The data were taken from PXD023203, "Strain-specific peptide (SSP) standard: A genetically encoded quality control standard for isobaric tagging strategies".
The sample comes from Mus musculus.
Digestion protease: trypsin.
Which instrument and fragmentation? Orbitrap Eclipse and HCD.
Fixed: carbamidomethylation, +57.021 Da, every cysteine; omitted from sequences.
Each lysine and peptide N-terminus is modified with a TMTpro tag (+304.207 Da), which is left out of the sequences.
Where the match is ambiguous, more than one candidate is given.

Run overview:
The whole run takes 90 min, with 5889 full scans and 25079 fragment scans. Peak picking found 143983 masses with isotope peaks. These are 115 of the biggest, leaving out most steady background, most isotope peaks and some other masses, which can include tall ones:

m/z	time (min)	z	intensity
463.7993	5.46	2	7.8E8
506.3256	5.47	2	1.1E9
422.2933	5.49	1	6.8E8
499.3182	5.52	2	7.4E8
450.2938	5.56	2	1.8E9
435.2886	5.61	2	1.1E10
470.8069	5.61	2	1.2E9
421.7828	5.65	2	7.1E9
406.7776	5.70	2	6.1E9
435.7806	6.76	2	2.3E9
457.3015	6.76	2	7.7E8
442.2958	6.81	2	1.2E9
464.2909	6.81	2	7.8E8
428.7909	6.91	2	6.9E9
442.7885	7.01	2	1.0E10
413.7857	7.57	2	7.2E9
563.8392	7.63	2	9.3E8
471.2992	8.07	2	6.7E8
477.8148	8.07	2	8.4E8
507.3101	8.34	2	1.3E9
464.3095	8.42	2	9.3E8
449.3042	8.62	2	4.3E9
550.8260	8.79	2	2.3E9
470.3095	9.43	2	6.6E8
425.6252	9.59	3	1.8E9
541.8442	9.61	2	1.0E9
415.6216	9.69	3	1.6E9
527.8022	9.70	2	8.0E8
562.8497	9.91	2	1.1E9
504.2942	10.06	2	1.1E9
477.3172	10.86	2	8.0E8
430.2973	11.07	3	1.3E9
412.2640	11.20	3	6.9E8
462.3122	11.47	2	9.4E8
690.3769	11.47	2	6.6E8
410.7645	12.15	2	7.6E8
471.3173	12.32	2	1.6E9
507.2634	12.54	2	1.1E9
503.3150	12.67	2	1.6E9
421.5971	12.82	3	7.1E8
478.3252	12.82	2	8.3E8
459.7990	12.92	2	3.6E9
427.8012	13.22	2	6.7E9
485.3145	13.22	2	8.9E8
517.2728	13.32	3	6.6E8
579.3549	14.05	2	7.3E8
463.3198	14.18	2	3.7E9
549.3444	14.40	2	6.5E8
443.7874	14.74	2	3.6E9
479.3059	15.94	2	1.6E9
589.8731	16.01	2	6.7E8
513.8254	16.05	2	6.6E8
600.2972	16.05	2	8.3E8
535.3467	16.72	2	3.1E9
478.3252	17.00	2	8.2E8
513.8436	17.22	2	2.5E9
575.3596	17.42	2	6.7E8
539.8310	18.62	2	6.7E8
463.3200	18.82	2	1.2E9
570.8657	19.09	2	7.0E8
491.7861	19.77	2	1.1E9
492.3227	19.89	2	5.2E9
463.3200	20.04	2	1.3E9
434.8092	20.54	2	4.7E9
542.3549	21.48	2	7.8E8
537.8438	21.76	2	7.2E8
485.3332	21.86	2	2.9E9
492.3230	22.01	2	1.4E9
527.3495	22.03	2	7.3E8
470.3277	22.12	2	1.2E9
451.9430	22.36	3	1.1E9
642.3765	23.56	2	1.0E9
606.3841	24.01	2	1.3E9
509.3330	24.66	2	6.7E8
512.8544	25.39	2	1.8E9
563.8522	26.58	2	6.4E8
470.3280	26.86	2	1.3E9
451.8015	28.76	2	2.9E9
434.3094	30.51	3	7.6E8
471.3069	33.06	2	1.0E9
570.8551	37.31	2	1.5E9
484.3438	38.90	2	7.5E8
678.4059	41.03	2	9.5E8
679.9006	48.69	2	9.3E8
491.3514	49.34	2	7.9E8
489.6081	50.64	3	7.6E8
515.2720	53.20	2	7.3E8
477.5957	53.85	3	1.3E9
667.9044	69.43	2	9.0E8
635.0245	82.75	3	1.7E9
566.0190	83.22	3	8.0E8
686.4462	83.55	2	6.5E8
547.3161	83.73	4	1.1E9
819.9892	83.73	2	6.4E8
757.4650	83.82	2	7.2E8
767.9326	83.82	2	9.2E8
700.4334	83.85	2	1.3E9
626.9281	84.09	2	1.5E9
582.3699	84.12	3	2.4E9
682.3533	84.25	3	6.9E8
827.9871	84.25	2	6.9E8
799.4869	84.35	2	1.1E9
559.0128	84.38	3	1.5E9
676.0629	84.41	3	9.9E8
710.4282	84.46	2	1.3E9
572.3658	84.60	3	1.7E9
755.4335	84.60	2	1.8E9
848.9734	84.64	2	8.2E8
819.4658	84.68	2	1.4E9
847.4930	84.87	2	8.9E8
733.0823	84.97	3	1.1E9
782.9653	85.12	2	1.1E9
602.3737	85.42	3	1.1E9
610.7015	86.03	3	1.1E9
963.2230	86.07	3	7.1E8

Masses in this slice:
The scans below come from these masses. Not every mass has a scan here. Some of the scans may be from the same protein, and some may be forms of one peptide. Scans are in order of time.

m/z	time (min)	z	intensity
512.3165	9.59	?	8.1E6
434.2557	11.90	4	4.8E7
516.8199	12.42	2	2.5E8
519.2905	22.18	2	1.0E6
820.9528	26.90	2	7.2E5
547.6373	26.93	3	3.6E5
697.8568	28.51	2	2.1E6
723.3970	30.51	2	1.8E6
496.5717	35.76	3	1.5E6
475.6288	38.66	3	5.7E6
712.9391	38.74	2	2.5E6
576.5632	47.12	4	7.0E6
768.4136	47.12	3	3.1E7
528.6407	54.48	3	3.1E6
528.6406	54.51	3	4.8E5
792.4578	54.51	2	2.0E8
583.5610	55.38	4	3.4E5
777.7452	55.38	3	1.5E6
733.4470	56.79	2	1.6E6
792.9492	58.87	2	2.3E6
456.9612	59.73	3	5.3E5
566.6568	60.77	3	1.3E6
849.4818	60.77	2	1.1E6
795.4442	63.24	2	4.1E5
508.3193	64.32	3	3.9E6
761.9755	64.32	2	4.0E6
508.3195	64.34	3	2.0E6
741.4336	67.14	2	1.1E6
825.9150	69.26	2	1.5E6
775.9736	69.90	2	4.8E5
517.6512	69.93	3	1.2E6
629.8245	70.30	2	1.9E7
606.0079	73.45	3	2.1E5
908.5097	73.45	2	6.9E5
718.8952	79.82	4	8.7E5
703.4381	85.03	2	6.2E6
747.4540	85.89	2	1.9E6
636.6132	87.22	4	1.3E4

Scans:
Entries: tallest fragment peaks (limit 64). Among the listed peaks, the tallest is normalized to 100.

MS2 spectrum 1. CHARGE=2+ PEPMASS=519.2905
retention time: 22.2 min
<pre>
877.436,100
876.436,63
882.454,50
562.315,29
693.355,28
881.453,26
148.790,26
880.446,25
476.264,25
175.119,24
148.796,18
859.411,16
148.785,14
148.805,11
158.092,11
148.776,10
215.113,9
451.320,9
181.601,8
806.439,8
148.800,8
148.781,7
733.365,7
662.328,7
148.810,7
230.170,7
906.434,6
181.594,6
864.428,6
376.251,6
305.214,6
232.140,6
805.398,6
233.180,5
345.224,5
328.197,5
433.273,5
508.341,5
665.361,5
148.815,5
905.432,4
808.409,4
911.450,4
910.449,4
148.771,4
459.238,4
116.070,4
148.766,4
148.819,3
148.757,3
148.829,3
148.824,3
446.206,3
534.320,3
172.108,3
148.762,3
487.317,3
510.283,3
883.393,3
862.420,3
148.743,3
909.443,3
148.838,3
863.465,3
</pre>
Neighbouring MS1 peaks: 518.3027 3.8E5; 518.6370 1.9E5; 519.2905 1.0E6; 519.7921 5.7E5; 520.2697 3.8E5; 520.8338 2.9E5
Fragment matches: {"175.119": "y(1) +R", "232.140": "y(2) +G", "345.224": "y(3) +L", "476.264": "y(4) +M", "662.328": "y(6) +GE", "376.251": "b(1) +A", "433.273": "b(2) +G", "562.315": "b(3) +E", "693.355": "b(4) +M", "806.439": "b(5) +L", "863.465": "b(6) +G", "158.092": "y(1)-NH3", "215.113": "y(2)-NH3", "328.197": "y(3)-NH3", "459.238": "y(4)-NH3", "534.320": "a(3)", "665.361": "a(4)", "510.283": "prec-H2O²⁺", "305.214": "cleaved tag"}
ID: AGEMLGR [confident, 99%]

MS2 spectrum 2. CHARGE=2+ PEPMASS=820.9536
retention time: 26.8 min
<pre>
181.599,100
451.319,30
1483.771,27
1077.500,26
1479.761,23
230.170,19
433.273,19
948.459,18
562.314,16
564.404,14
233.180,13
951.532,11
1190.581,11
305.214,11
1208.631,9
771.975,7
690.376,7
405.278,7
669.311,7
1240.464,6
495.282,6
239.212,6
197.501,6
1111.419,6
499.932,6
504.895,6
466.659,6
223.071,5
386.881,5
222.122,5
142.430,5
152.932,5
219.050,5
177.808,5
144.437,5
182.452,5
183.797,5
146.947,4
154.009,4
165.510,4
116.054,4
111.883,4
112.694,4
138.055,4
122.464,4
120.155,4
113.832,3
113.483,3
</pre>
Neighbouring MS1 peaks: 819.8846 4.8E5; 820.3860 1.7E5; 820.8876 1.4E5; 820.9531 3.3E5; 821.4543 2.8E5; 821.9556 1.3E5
Fragment matches: {"451.319": "y(1) +K", "564.404": "y(2) +L", "951.532": "y(5) +EEE", "1208.631": "y(7) +EQ", "433.273": "b(1) +Q", "562.314": "b(2) +E", "690.376": "b(3) +Q", "948.459": "b(5) +EE", "1077.500": "b(6) +E", "1190.581": "b(7) +L", "405.278": "a(1)", "305.214": "cleaved tag"}
ID: QEQEEELK [confident, 99%]

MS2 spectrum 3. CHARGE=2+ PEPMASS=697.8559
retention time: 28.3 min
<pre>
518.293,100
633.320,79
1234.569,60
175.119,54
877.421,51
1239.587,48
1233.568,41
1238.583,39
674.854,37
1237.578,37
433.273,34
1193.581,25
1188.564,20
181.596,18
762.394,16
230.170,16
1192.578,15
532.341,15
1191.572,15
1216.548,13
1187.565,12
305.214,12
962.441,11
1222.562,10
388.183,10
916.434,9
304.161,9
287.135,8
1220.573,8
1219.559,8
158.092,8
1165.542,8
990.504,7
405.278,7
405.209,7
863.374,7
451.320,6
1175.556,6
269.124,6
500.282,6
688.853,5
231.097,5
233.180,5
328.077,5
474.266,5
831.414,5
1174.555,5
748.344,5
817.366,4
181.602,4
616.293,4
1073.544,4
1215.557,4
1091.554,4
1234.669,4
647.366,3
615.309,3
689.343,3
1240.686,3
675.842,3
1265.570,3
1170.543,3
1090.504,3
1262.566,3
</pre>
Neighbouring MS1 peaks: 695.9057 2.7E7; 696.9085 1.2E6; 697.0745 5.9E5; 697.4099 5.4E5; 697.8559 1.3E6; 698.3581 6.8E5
Fragment matches: {"175.119": "y(1) +R", "304.161": "y(2) +E", "405.209": "y(3) +T", "518.293": "y(4) +L", "633.320": "y(5) +D", "748.344": "y(6) +D", "863.374": "y(7) +S(fo)", "962.441": "y(8) +V", "433.273": "b(1) +Q", "532.341": "b(2) +V", "647.366": "b(3) +S(fo)", "762.394": "b(4) +D", "877.421": "b(5) +D", "990.504": "b(6) +L", "1091.554": "b(7) +T", "158.092": "y(1)-NH3", "287.135": "y(2)-NH3", "388.183": "y(3)-NH3", "500.282": "y(4)-H2O", "615.309": "y(5)-H2O", "616.293": "y(5)-NH3", "1073.544": "b(7)-H2O", "405.278": "a(1)", "688.853": "prec-H2O²⁺", "689.343": "prec-NH3²⁺", "231.097": "internal TE", "305.214": "cleaved tag"}
ID: QVS(fo)DDLTER [probable, 90%]

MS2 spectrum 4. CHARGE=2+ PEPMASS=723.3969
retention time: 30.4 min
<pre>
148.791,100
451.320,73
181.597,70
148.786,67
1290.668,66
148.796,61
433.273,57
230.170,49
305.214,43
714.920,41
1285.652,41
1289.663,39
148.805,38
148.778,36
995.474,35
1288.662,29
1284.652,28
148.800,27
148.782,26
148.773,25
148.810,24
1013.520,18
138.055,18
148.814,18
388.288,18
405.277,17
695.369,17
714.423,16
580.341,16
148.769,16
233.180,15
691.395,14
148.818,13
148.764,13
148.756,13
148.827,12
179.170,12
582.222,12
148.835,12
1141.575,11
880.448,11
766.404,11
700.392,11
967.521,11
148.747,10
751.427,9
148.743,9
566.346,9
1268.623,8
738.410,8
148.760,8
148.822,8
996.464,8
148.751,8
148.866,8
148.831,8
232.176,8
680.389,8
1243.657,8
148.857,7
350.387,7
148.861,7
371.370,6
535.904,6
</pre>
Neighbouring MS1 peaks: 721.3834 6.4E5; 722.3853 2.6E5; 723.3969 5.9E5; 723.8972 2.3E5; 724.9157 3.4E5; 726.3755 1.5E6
Fragment matches: {"451.320": "y(1) +K", "566.346": "y(2) +D", "680.389": "y(3) +N", "751.427": "y(4) +A", "1013.520": "y(6) +FS(fo)", "433.273": "b(1) +Q", "580.341": "b(2) +F", "695.369": "b(3) +S(fo)", "766.404": "b(4) +A", "880.448": "b(5) +N", "995.474": "b(6) +D", "405.277": "a(1)", "738.410": "a(4)", "305.214": "cleaved tag", "996.464": "b(6) isotope"}
ID: QFS(fo)ANDK [probable, 90%]

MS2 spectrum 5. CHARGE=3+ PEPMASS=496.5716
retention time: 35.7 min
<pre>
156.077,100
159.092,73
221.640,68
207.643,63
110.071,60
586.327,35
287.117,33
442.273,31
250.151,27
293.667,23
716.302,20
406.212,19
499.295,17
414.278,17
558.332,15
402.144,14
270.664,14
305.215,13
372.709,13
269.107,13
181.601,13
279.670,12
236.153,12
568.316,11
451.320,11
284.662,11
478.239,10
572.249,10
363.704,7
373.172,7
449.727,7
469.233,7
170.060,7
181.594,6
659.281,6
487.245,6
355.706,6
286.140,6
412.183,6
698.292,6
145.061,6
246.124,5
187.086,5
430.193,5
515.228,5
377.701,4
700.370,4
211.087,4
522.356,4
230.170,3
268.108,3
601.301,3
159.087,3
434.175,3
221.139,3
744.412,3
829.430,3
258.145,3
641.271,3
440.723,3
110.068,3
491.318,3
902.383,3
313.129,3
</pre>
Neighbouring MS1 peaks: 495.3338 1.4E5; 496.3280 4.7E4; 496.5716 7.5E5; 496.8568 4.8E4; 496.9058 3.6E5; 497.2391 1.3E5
Fragment matches: {"156.077": "y(1) +H", "287.117": "y(2) +M", "402.144": "y(3) +D", "515.228": "y(4) +L", "572.249": "y(5) +G", "659.281": "y(6) +S", "716.302": "y(7) +G", "902.383": "y(8) +W", "442.273": "b(1) +H", "221.640": "b(1)²⁺", "499.295": "b(2) +G", "250.151": "b(2)²⁺", "586.327": "b(3) +S", "293.667": "b(3)²⁺", "829.430": "b(5) +WG", "487.245": "b(7)²⁺ +SG", "601.301": "b(9)²⁺ +LD", "269.107": "y(2)-H2O", "641.271": "y(6)-H2O", "698.292": "y(7)-H2O", "568.316": "b(3)-H2O", "284.662": "b(3)-H2O²⁺", "377.701": "b(4)-H2O²⁺", "406.212": "b(5)-H2O²⁺", "449.727": "b(6)-H2O²⁺", "478.239": "b(7)-H2O²⁺", "414.278": "a(1)", "558.332": "a(3)", "145.061": "internal GS", "258.145": "internal SGL", "286.140": "internal GLD", "373.172": "internal SGLD", "110.071": "imm. H", "159.092": "imm. W", "305.215": "cleaved tag"}
ID: HGSWGSGLDMH [confident, 99%]

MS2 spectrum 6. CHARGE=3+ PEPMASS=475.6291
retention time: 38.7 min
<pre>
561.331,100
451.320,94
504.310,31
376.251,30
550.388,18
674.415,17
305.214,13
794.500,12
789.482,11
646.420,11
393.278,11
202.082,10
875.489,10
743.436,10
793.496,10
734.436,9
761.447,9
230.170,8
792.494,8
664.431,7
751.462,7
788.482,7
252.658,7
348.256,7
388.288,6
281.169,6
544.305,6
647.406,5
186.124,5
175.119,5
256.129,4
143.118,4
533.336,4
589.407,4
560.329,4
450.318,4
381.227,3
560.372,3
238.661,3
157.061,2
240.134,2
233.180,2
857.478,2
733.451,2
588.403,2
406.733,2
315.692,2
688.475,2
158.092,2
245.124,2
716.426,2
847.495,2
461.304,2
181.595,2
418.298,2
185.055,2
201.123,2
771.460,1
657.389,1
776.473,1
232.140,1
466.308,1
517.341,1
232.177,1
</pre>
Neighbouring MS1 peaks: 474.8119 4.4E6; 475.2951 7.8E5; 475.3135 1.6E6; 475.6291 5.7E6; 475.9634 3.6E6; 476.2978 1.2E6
Fragment matches: {"451.320": "y(1) +K", "550.388": "y(2) +V", "664.431": "y(3) +N", "751.462": "y(4) +S", "376.251": "b(1) +A", "504.310": "b(2) +Q", "561.331": "b(3) +G", "674.415": "b(4) +L", "761.447": "b(5) +S", "875.489": "b(6) +N", "646.420": "y(3)-H2O", "647.406": "y(3)-NH3", "733.451": "y(4)-H2O", "734.436": "y(4)-NH3", "544.305": "b(3)-NH3", "657.389": "b(4)-NH3", "743.436": "b(5)-H2O", "857.478": "b(6)-H2O", "348.256": "a(1)", "533.336": "a(3)", "847.495": "a(6)", "201.123": "internal LS", "202.082": "internal SN", "305.214": "cleaved tag"}
ID: AQGLSNVK [confident, 99%]

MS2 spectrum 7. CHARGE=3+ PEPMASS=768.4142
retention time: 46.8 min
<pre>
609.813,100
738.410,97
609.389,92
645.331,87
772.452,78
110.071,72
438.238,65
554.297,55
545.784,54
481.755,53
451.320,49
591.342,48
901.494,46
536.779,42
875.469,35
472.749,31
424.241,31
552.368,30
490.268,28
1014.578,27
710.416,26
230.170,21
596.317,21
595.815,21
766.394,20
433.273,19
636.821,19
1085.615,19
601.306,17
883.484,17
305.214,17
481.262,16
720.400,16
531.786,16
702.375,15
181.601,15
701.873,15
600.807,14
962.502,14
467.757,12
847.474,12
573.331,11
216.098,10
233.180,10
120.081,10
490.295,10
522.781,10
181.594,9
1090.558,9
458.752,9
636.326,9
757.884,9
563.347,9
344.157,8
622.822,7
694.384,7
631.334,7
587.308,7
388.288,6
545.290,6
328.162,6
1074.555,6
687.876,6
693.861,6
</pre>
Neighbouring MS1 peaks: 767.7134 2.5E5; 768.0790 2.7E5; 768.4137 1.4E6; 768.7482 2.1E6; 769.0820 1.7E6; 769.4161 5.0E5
Fragment matches: {"451.320": "y(1) +K", "552.368": "y(2) +T", "609.389": "y(3) +G", "772.452": "y(4) +Y", "901.494": "y(5) +E", "1014.578": "y(6) +L", "1085.615": "y(7) +A", "433.273": "b(1) +Q", "490.295": "b(2) +G", "591.342": "b(3) +T", "738.410": "b(4) +F", "875.469": "b(5) +H", "438.238": "b(5)²⁺", "962.502": "b(6) +S", "481.755": "b(6)²⁺", "1090.558": "b(7) +Q", "545.784": "b(7)²⁺", "609.813": "b(8)²⁺ +Q", "645.331": "b(9)²⁺ +A", "701.873": "b(10)²⁺ +L", "766.394": "b(11)²⁺ +E", "883.484": "y(5)-H2O", "573.331": "b(3)-H2O", "720.400": "b(4)-H2O", "472.749": "b(6)-H2O²⁺", "536.779": "b(7)-H2O²⁺", "600.807": "b(8)-H2O²⁺", "636.326": "b(9)-H2O²⁺", "636.821": "b(9)-NH3²⁺", "757.884": "b(11)-NH3²⁺", "563.347": "a(3)", "710.416": "a(4)", "847.474": "a(5)", "216.098": "internal SQ", "328.162": "internal QQA", "344.157": "internal SQQ", "110.071": "imm. H", "120.081": "imm. F", "305.214": "cleaved tag", "601.306": "b(8)-H2O²⁺ isotope", "702.375": "b(10)²⁺ isotope"}
ID: QGTFHSQQALEYGTK [confident, 99%]

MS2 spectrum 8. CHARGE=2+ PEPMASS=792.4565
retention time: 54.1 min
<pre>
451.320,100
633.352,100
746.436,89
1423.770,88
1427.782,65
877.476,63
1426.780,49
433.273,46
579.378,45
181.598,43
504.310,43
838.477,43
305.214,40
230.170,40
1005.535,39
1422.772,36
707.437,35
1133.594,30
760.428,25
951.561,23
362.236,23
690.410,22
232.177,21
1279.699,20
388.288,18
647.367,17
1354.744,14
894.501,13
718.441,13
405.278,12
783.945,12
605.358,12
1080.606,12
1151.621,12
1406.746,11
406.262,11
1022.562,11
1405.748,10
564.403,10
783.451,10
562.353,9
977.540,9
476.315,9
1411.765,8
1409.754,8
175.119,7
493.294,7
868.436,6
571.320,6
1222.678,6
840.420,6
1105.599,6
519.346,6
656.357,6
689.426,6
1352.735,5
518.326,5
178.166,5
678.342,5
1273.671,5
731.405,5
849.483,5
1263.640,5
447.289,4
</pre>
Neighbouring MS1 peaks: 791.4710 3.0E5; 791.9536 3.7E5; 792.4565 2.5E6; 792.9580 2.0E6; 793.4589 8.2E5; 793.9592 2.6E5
Fragment matches: {"451.320": "y(1) +K", "579.378": "y(2) +Q", "707.437": "y(3) +Q", "838.477": "y(4) +M", "951.561": "y(5) +L", "1080.606": "y(6) +E", "1222.678": "y(8) +AA", "362.236": "b(1) +G", "433.273": "b(2) +A", "504.310": "b(3) +A", "633.352": "b(4) +E", "746.436": "b(5) +L", "877.476": "b(6) +M", "1005.535": "b(7) +Q", "1133.594": "b(8) +Q", "562.353": "y(2)-NH3", "689.426": "y(3)-H2O", "690.410": "y(3)-NH3", "405.278": "a(2)", "476.315": "a(3)", "605.358": "a(4)", "718.441": "a(5)", "849.483": "a(6)", "977.540": "a(7)", "1105.599": "a(8)", "783.451": "prec-H2O²⁺", "783.945": "prec-NH3²⁺", "305.214": "cleaved tag"}
ID: GAAELMQQK [confident, 99%]

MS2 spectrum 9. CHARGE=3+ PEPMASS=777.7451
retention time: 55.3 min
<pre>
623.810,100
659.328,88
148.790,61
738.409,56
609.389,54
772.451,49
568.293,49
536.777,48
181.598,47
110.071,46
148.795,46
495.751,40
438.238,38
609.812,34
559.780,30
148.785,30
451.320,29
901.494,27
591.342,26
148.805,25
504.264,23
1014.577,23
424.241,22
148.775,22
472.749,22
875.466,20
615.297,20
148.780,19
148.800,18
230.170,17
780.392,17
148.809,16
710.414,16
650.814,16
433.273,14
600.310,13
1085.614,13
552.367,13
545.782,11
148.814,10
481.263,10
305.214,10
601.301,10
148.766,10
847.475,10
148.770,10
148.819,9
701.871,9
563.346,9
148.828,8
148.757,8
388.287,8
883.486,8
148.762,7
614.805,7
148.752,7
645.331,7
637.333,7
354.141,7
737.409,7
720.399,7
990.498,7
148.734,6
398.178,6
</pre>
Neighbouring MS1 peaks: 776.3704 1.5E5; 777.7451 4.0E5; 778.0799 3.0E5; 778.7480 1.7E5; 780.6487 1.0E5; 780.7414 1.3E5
Compared with scan 7, this peptide measures about 27.99 Da heavier. Shared peaks include that scan's b(5)²⁺, y(1), y(2), y(3), y(4), y(5), y(6) and y(7). Shifted by that mass, divided by the ion's charge: scan 7's b(6) to 990.498, b(6)²⁺ to 495.751, b(7)²⁺ to 559.780, b(8)²⁺ to 623.810, b(9)²⁺ to 659.328.
Fragment matches: {"451.320": "y(1) +K", "552.367": "y(2) +T", "609.389": "y(3) +G", "772.451": "y(4) +Y", "901.494": "y(5) +E", "1014.577": "y(6) +L", "1085.614": "y(7) +A", "433.273": "b(1) +Q", "591.342": "b(3) +GT", "738.409": "b(4) +F", "875.466": "b(5) +H", "438.238": "b(5)²⁺", "990.498": "b(6) +S(fo)", "495.751": "b(6)²⁺", "559.780": "b(7)²⁺ +Q", "623.810": "b(8)²⁺ +Q", "659.328": "b(9)²⁺ +A", "780.392": "b(11)²⁺ +LE", "883.486": "y(5)-H2O", "720.399": "b(4)-H2O", "614.805": "b(8)-H2O²⁺", "615.297": "b(8)-NH3²⁺", "650.814": "b(9)-NH3²⁺", "563.346": "a(3)", "710.414": "a(4)", "847.475": "a(5)", "110.071": "imm. H", "305.214": "cleaved tag"}
ID: QGTFHS(fo)QQALEYGTK [probable, 90%]

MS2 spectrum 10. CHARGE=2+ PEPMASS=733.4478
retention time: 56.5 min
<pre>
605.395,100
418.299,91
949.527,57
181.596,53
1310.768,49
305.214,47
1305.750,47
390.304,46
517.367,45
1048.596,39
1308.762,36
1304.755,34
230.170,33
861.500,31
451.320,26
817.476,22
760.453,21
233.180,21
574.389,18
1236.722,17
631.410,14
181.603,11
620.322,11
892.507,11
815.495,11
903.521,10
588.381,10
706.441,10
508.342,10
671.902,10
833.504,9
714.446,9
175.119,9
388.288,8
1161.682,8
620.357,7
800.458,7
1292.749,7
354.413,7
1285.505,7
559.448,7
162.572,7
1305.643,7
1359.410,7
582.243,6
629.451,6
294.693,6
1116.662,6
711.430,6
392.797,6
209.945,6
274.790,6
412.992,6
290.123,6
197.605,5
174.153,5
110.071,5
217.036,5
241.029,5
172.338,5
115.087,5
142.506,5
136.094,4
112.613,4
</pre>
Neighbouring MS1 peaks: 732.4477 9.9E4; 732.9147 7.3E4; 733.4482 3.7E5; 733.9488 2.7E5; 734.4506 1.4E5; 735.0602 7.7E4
Fragment matches: {"451.320": "y(1) +K", "508.342": "y(2) +G", "605.395": "y(3) +P", "706.441": "y(4) +T", "892.507": "y(6) +GT(fo)", "949.527": "y(7) +G", "1048.596": "y(8) +V", "418.299": "b(1) +L", "517.367": "b(2) +V", "574.389": "b(3) +G", "631.410": "b(4) +G", "760.453": "b(5) +T(fo)", "861.500": "b(6) +T", "817.476": "y(5)-H2O", "390.304": "a(1)", "833.504": "a(6)", "305.214": "cleaved tag"}
ID: LVGGT(fo)TPGK [probable, 85%]

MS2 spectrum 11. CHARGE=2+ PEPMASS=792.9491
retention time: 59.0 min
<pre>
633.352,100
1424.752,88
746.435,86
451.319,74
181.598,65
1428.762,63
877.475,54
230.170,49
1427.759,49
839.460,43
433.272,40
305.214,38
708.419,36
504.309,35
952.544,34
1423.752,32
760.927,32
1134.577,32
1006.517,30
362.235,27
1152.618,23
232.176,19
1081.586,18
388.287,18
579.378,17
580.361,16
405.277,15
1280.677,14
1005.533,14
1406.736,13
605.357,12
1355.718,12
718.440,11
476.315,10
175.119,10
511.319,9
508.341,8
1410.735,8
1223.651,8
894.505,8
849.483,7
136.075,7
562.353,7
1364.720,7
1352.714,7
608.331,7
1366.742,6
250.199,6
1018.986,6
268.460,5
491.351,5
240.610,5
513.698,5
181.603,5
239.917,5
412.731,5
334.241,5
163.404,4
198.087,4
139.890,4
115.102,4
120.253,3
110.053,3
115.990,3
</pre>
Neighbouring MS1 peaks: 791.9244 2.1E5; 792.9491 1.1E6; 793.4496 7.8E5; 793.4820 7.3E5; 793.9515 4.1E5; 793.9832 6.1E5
Against scan 8, the neutral mass is about 0.99 Da heavier. Recurring here: that scan's b(1), b(2), b(3), b(4), b(5), b(6), y(1) and y(2). Shifted by that mass: scan 8's b(7) to 1006.517, b(8) to 1134.577, y(3) to 708.419, y(4) to 839.460, y(5) to 952.544.
Fragment matches: {"451.319": "y(1) +K", "579.378": "y(2) +Q", "708.419": "y(3) +Q(deam)", "839.460": "y(4) +M", "952.544": "y(5) +L", "1081.586": "y(6) +E", "1152.618": "y(7) +A", "1223.651": "y(8) +A", "362.235": "b(1) +G", "433.272": "b(2) +A", "504.309": "b(3) +A", "633.352": "b(4) +E", "746.435": "b(5) +L", "877.475": "b(6) +M", "1006.517": "b(7) +Q(deam)", "1134.577": "b(8) +Q", "562.353": "y(2)-NH3", "334.241": "a(1)", "405.277": "a(2)", "476.315": "a(3)", "605.357": "a(4)", "718.440": "a(5)", "849.483": "a(6)", "305.214": "cleaved tag"}
ID: GAAELMQ(deam)QK [possible, 60%]; alternatively GAAELMQQ(deam)K [possible, 40%]
Positional isomers that this scan does not fully resolve.

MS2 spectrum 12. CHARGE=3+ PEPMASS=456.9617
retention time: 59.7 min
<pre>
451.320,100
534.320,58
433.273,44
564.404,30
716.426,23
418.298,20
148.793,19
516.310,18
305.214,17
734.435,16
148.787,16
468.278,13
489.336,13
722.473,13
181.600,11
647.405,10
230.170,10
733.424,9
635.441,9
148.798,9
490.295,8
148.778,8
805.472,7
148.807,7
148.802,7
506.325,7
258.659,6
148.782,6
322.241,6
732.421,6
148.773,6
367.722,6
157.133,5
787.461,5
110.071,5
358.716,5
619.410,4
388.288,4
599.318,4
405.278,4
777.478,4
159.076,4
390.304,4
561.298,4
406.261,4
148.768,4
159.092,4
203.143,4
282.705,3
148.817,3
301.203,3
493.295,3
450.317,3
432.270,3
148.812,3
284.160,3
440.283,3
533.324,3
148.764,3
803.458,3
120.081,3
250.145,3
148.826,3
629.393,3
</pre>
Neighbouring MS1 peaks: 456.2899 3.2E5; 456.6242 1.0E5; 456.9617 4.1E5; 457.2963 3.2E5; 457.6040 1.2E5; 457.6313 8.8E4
Fragment matches: {"451.320": "y(1) +K", "564.404": "y(2) +L", "282.705": "y(2)²⁺", "635.441": "y(3) +A", "722.473": "y(4) +S", "433.273": "b(1) +Q", "534.320": "b(2) +T", "647.405": "b(3) +L", "734.435": "b(4) +S", "805.472": "b(5) +A", "516.310": "b(2)-H2O", "629.393": "b(3)-H2O", "716.426": "b(4)-H2O", "787.461": "b(5)-H2O", "405.278": "a(1)", "506.325": "a(2)", "619.410": "a(3)", "777.478": "a(5)", "159.076": "internal SA", "305.214": "cleaved tag"}
ID: QTLSALK [confident, 99%]

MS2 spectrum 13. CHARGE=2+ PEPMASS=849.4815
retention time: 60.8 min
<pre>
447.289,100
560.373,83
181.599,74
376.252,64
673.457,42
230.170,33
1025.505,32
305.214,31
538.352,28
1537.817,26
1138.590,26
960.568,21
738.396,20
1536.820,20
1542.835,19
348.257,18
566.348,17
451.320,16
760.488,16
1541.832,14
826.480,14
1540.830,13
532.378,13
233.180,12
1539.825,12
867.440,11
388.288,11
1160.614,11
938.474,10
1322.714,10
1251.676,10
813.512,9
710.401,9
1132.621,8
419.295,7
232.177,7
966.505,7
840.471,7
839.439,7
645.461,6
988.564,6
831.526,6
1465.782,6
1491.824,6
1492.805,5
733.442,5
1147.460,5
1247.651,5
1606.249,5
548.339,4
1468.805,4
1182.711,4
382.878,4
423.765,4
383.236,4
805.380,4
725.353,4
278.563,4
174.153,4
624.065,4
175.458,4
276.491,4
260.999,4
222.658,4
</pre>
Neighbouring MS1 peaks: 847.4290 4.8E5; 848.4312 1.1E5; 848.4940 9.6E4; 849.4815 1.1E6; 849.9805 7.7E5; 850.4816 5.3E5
Fragment matches: {"451.320": "y(1) +K", "566.348": "y(2) +S(fo)", "738.396": "y(4) +GD", "867.440": "y(5) +E", "938.474": "y(6) +A", "1025.505": "y(7) +S", "1138.590": "y(8) +I", "1251.676": "y(9) +I", "1322.714": "y(10) +A", "376.252": "b(1) +A", "447.289": "b(2) +A", "560.373": "b(3) +I", "673.457": "b(4) +I", "760.488": "b(5) +S", "831.526": "b(6) +A", "960.568": "b(7) +E", "1132.621": "b(9) +GD", "1247.651": "b(10) +S(fo)", "548.339": "y(2)-H2O", "813.512": "b(6)-H2O", "348.257": "a(1)", "419.295": "a(2)", "532.378": "a(3)", "645.461": "a(4)", "840.471": "prec-H2O²⁺", "305.214": "cleaved tag"}
ID: AAIISAEGDS(fo)K [probable, 90%]

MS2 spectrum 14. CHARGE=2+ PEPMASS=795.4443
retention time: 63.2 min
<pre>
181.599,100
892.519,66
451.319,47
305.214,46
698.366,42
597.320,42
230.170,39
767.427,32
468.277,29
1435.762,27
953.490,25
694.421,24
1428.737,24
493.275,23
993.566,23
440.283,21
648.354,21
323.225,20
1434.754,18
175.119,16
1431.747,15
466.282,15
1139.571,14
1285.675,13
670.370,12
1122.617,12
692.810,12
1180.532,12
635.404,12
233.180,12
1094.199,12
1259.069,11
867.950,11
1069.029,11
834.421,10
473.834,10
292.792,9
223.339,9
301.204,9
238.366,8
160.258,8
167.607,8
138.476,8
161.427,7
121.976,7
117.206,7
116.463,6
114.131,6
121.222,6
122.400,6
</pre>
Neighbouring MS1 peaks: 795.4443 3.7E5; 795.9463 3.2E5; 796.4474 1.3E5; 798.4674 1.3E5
Fragment matches: {"451.319": "y(1) +K", "694.421": "y(3) +GW", "892.519": "y(5) +PT", "993.566": "y(6) +T", "1122.617": "y(7) +E", "468.277": "b(1) +Y", "597.320": "b(2) +E", "698.366": "b(3) +T", "953.490": "b(6) +PTG", "1139.571": "b(7) +W", "440.283": "a(1)", "670.370": "a(3)", "305.214": "cleaved tag"}
ID: YETPTGWK [confident, 99%]

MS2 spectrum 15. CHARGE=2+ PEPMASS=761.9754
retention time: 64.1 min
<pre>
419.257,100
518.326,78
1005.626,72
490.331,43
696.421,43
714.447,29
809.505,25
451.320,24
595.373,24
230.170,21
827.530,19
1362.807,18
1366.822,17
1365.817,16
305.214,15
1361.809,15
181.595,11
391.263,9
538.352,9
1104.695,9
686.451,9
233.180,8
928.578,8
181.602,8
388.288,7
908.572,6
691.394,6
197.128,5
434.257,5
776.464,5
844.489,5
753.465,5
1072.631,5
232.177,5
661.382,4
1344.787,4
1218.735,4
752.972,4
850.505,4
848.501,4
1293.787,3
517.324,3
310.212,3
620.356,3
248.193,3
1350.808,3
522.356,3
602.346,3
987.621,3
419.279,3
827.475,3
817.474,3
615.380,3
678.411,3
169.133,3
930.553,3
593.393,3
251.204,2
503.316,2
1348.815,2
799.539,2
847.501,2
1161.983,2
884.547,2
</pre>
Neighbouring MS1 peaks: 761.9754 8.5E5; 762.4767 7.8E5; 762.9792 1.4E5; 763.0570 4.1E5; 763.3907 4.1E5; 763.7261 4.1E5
Fragment matches: {"451.320": "y(1) +K", "538.352": "y(2) +S", "595.373": "y(3) +G", "696.421": "y(4) +T", "809.505": "y(5) +I", "908.572": "y(6) +V", "1005.626": "y(7) +P", "503.316": "y(7)²⁺", "1104.695": "y(8) +V", "419.257": "b(1) +N", "518.326": "b(2) +V", "615.380": "b(3) +P", "714.447": "b(4) +V", "827.530": "b(5) +I", "928.578": "b(6) +T", "1072.631": "b(8) +GS", "678.411": "y(4)-H2O", "987.621": "y(7)-H2O", "391.263": "a(1)", "490.331": "a(2)", "686.451": "a(4)", "799.539": "a(5)", "752.972": "prec-H2O²⁺", "753.465": "prec-NH3²⁺", "169.133": "internal VP-CO", "197.128": "internal VP", "310.212": "internal PVI", "305.214": "cleaved tag"}
ID: NVPVITGSK [confident, 99%]

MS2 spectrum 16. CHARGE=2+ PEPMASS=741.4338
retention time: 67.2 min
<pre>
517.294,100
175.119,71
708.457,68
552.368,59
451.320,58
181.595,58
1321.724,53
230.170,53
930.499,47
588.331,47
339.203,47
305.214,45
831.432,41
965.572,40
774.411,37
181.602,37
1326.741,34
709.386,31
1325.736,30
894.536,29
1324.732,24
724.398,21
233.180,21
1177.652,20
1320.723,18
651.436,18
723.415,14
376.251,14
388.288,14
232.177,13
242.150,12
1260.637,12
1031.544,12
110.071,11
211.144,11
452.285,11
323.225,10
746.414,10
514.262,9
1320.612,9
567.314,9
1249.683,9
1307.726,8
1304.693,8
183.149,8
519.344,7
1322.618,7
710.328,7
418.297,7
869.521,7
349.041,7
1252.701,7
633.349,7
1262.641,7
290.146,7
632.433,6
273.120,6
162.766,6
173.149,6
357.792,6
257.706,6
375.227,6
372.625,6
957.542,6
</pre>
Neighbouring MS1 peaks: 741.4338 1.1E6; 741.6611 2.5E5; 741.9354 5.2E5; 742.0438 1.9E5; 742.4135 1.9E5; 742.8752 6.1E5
Fragment matches: {"451.320": "y(1) +K", "552.368": "y(2) +T", "651.436": "y(3) +V", "708.457": "y(4) +G", "894.536": "y(5) +W", "965.572": "y(6) +A", "517.294": "b(2) +PD", "588.331": "b(3) +A", "774.411": "b(4) +W", "831.432": "b(5) +G", "930.499": "b(6) +V", "1031.544": "b(7) +T", "746.414": "a(4)", "305.214": "cleaved tag"}
ID: PDAWGVTK [confident, 99%]

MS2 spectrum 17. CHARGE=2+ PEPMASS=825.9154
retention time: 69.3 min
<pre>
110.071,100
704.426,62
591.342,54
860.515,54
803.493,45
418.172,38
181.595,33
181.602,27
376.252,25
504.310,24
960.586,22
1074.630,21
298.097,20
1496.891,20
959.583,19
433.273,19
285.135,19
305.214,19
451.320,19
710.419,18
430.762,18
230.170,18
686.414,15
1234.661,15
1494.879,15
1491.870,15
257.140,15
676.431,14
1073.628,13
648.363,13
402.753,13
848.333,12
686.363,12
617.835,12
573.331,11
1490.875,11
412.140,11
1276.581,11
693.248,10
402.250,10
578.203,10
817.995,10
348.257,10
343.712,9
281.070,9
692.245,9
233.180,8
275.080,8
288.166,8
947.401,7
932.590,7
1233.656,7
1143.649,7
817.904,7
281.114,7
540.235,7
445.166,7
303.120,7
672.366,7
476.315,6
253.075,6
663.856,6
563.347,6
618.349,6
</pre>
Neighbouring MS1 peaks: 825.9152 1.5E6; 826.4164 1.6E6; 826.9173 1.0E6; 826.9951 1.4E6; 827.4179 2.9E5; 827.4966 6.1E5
Fragment matches: {"281.114": "y(2) +FD", "418.172": "y(3) +H", "578.203": "y(4) +C", "692.245": "y(5) +N", "848.333": "y(7) +GV", "947.401": "y(8) +V", "376.252": "b(1) +A", "433.273": "b(2) +G", "504.310": "b(3) +A", "591.342": "b(4) +S", "704.426": "b(5) +I", "803.493": "b(6) +V", "860.515": "b(7) +G", "959.583": "b(8) +V", "1073.628": "b(9) +N", "1233.656": "b(10) +C", "573.331": "b(4)-H2O", "686.414": "b(5)-H2O", "348.257": "a(1)", "476.315": "a(3)", "563.347": "a(4)", "676.431": "a(5)", "257.140": "internal HF-CO", "275.080": "internal NC", "285.135": "internal HF", "298.097": "internal CH", "412.140": "internal NCH", "445.166": "internal CHF", "110.071": "imm. H", "305.214": "cleaved tag", "960.586": "b(8) isotope"}
ID: AGASIVGVNCHFD [confident, 99%]

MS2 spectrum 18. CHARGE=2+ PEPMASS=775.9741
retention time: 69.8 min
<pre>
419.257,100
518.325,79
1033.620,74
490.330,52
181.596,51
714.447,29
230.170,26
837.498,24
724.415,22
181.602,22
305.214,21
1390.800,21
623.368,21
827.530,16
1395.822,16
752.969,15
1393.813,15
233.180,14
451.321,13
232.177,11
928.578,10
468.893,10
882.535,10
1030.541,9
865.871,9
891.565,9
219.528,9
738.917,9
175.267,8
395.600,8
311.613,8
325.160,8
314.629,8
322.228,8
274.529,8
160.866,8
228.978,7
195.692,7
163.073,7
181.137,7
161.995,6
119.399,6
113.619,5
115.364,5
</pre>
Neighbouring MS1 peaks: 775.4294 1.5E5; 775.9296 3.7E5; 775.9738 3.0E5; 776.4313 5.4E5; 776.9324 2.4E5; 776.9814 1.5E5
Compared with scan 15, the neutral mass is about 28.00 Da heavier. Shared peaks include scan 15's b(1), b(2), b(4), b(5), b(6) and y(1). Moved by the same mass: that scan's y(3) to 623.368, y(4) to 724.415, y(5) to 837.498, y(7) to 1033.620.
Fragment matches: {"451.321": "y(1) +K", "623.368": "y(3) +GS(fo)", "724.415": "y(4) +T", "837.498": "y(5) +I", "1033.620": "y(7) +PV", "419.257": "b(1) +N", "518.325": "b(2) +V", "714.447": "b(4) +PV", "827.530": "b(5) +I", "928.578": "b(6) +T", "490.330": "a(2)", "305.214": "cleaved tag"}
ID: NVPVITGS(fo)K [probable, 90%]

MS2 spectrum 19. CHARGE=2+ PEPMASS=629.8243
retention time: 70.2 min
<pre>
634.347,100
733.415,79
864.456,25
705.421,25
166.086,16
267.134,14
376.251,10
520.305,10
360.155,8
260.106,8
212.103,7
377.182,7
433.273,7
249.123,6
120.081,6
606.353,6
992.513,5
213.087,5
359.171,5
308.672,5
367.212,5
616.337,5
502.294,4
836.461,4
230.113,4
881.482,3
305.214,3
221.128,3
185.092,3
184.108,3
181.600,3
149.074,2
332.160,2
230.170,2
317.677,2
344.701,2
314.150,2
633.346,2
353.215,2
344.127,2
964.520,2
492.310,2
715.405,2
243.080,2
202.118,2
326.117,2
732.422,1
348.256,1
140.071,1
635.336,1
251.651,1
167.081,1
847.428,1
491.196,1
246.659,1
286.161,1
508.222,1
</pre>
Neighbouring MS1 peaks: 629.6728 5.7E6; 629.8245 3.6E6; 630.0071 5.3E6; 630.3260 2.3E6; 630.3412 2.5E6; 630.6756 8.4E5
Fragment matches: {"166.086": "y(1) +F", "267.134": "y(2) +T", "376.251": "b(1) +A", "433.273": "b(2) +G", "520.305": "b(3) +S", "634.347": "b(4) +N", "733.415": "b(5) +V", "864.456": "b(6) +M", "992.513": "b(7) +Q", "249.123": "y(2)-H2O", "377.182": "y(3)-H2O", "508.222": "y(4)-H2O", "502.294": "b(3)-H2O", "616.337": "b(4)-H2O", "715.405": "b(5)-H2O", "847.428": "b(6)-NH3", "348.256": "a(1)", "492.310": "a(3)", "606.353": "a(4)", "705.421": "a(5)", "836.461": "a(6)", "964.520": "a(7)", "202.118": "internal QT-CO", "212.103": "internal QT-H2O", "230.113": "internal QT", "260.106": "internal MQ", "359.171": "internal VMQ", "120.081": "imm. F", "305.214": "cleaved tag"}
ID: AGSNVMQTF [confident, 99%]

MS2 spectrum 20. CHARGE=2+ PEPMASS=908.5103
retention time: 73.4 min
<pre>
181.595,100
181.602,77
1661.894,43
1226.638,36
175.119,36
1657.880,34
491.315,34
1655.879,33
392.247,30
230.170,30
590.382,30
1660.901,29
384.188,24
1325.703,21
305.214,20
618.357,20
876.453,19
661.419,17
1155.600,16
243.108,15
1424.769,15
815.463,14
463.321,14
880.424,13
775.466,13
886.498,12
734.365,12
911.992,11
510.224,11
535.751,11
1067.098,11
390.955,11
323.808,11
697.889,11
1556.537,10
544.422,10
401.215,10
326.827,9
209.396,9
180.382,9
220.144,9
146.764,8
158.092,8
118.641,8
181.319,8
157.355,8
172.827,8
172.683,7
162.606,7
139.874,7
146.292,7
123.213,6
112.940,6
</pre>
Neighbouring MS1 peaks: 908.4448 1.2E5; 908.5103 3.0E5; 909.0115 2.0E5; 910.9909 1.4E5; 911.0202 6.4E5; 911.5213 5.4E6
Fragment matches: {"175.119": "y(1) +R", "401.215": "y(3) +PE", "815.463": "y(7)", "1155.600": "y(11)", "1226.638": "y(12) +A", "1325.703": "y(13) +V", "1424.769": "y(14) +V", "392.247": "b(1) +S", "491.315": "b(2) +V", "590.382": "b(3) +V", "661.419": "b(4) +A", "775.466": "b(6) +GG", "158.092": "y(1)-NH3", "384.188": "y(3)-NH3", "463.321": "a(2)", "305.214": "cleaved tag"}
ID: SVVAGGPEVTLTPER [confident, 99%]

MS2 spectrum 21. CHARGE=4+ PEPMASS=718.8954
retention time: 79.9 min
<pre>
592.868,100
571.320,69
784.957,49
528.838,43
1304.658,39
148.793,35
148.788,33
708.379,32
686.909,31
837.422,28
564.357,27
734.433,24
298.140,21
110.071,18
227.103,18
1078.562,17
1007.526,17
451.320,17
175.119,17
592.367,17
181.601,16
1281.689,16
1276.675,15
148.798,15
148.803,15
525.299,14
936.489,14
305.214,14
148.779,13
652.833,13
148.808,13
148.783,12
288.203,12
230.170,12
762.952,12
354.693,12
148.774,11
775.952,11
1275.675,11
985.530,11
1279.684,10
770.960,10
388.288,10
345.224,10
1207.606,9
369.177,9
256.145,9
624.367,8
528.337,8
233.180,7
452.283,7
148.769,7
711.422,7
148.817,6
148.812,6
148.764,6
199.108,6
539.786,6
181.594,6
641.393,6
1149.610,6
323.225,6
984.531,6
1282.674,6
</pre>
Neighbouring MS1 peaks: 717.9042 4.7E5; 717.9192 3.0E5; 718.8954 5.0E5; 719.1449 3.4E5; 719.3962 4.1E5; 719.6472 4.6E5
Fragment matches: {"175.119": "y(1) +R", "345.224": "y(3) +AV", "571.320": "y(5) +PE", "708.379": "y(6) +H", "354.693": "y(6)²⁺", "837.422": "y(7) +E", "936.489": "y(8) +V", "1007.526": "y(9) +A", "1078.562": "y(10) +A", "539.786": "y(10)²⁺", "1207.606": "y(11) +E", "1304.658": "y(12) +P", "652.833": "y(12)²⁺", "525.299": "b(2) +GY", "624.367": "b(3) +V", "528.838": "b(4)²⁺ +K", "564.357": "b(5)²⁺ +A", "592.868": "b(6)²⁺ +G", "641.393": "b(7)²⁺ +P", "734.433": "b(8)²⁺ +W", "784.957": "b(9)²⁺ +T", "775.952": "b(9)-H2O²⁺", "199.108": "internal TP", "227.103": "internal PE", "298.140": "internal PEA", "369.177": "internal PEAA", "110.071": "imm. H", "305.214": "cleaved tag"}
ID: GYVKAGPWTPEAAVEHPEAVR [confident, 99%]

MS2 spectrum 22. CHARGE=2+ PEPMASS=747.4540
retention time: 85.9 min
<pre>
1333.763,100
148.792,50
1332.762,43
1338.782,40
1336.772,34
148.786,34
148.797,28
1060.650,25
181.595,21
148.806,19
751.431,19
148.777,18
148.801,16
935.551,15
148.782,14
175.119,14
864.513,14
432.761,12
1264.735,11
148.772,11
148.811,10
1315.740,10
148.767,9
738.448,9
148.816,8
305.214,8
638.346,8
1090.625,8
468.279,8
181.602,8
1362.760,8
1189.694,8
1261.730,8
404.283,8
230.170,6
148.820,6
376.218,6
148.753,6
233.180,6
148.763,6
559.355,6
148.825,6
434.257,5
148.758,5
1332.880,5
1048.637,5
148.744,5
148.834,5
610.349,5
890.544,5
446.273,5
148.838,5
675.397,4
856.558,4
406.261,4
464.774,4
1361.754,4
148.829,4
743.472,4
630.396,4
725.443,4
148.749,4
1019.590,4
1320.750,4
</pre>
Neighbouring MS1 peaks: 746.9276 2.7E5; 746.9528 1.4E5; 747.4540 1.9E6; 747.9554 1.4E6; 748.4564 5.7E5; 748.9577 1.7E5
Fragment matches: {"175.119": "y(1) +R", "446.273": "y(4) +TLG", "559.355": "y(5) +L", "630.396": "y(6) +A", "743.472": "y(7) +L", "856.558": "y(8) +L", "1060.650": "y(10) +GF", "434.257": "b(1) +E", "638.346": "b(3) +GF", "751.431": "b(4) +L", "864.513": "b(5) +L", "935.551": "b(6) +A", "1048.637": "b(7) +L", "406.261": "a(1)", "610.349": "a(3)", "738.448": "prec-H2O²⁺", "305.214": "cleaved tag"}
ID: EGFLLALTLGR [confident, 99%]

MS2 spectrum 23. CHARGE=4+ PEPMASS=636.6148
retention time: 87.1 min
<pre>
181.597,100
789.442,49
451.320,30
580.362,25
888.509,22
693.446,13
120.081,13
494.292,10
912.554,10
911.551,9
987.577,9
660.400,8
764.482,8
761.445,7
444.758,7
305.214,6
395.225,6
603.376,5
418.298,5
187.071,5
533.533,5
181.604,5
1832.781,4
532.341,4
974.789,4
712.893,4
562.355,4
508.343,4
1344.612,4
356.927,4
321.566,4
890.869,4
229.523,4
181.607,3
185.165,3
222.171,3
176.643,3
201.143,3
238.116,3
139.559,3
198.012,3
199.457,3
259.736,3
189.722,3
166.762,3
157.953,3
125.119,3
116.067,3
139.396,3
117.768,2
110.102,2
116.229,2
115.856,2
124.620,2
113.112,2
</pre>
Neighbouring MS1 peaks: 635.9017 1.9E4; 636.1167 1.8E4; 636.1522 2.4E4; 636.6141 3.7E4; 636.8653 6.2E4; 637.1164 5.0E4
Fragment matches: {"451.320": "y(1) +K", "580.362": "y(2) +E", "693.446": "y(3) +L", "764.482": "y(4) +A", "911.551": "y(5) +F", "418.298": "b(1) +L", "532.341": "b(2) +N", "603.376": "b(3) +A", "660.400": "b(4) +G", "789.442": "b(5) +E", "888.509": "b(6) +V", "987.577": "b(7) +V", "562.355": "y(2)-H2O", "761.445": "a(5)", "187.071": "internal GE", "120.081": "imm. F", "305.214": "cleaved tag", "912.554": "y(5) isotope"}
ID: LNAGEVVIGDGGFVFALEK [confident, 99%]

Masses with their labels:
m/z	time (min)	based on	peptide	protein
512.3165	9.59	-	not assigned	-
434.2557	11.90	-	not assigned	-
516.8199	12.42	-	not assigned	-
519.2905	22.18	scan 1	AGEMLGR	Nagk
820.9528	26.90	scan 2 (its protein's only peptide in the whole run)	QEQEEELK	Dnajc25 (rests on one peptide)
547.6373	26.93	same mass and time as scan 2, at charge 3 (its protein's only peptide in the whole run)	QEQEEELK	Dnajc25 (rests on one peptide)
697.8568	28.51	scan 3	QVS(fo)DDLTER	Phb1
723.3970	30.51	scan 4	QFS(fo)ANDK	Pgm1
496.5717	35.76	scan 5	HGSWGSGLDMH	Bhmt
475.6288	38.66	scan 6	AQGLSNVK	Mettl26
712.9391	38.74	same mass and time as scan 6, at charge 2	AQGLSNVK	Mettl26
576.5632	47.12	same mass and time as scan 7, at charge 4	QGTFHSQQALEYGTK	Suclg1
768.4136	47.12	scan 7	QGTFHSQQALEYGTK	Suclg1
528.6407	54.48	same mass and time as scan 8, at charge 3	GAAELMQQK	Bhmt
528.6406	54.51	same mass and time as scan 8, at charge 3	GAAELMQQK	Bhmt
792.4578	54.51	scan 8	GAAELMQQK	Bhmt
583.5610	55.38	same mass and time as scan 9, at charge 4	QGTFHS(fo)QQALEYGTK	Suclg1
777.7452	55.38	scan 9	QGTFHS(fo)QQALEYGTK	Suclg1
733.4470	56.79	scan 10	LVGGT(fo)TPGK	Suclg1
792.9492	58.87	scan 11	GAAELMQ(deam)QK (site uncertain)	Bhmt
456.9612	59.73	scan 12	QTLSALK	Cmas
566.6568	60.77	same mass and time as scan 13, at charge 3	AAIISAEGDS(fo)K	Phb1
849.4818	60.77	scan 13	AAIISAEGDS(fo)K	Phb1
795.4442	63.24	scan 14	YETPTGWK	Pgm1
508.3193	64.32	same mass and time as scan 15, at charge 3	NVPVITGSK	Phb1
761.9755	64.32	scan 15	NVPVITGSK	Phb1
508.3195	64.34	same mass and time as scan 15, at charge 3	NVPVITGSK	Phb1
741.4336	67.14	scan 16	PDAWGVTK	Bhmt
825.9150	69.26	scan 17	AGASIVGVNCHFD	Bhmt
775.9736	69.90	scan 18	NVPVITGS(fo)K	Phb1
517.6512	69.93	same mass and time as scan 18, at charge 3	NVPVITGS(fo)K	Phb1
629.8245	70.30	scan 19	AGSNVMQTF	Bhmt
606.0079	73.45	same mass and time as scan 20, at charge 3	SVVAGGPEVTLTPER	D2hgdh
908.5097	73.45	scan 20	SVVAGGPEVTLTPER	D2hgdh
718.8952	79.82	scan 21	GYVKAGPWTPEAAVEHPEAVR	Bhmt
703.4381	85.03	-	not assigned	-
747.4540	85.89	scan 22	EGFLLALTLGR	Nagk
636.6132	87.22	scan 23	LNAGEVVIGDGGFVFALEK	Bhmt

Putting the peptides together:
- Scans 1 and 22: 2 peptides of N-acetyl-D-glucosamine kinase (Nagk, Q9QZ08). These scans cover residues 238-244 and 281-291 of its 343 residues.
- Scans 3, 13, 15 and 18: 3 peptides of Prohibitin 1 (Phb1, P67778). These scans cover residues 75-83, 149-157 and 209-219 of its 272 residues.
- Scans 4 and 14: 2 peptides of Phosphoglucomutase-1 (Pgm1, Q9D0F9). These scans cover residues 353-360 and 458-464 of its 562 residues.
- Scans 5, 8, 11, 16, 17, 19, 21 and 23: 7 peptides of Betaine--homocysteine S-methyltransferase 1 (Bhmt, O35490). These scans cover residues 17-35, 37-57, 66-74, 208-220, 328-338 and 370-386 of its 407 residues.
- Scans 7, 9 and 10: 2 peptides of Succinate--CoA ligase [ADP/GDP-forming] subunit alpha, mitochondrial (Suclg1, Q9WUM5). These scans cover residues 67-90 of its 346 residues.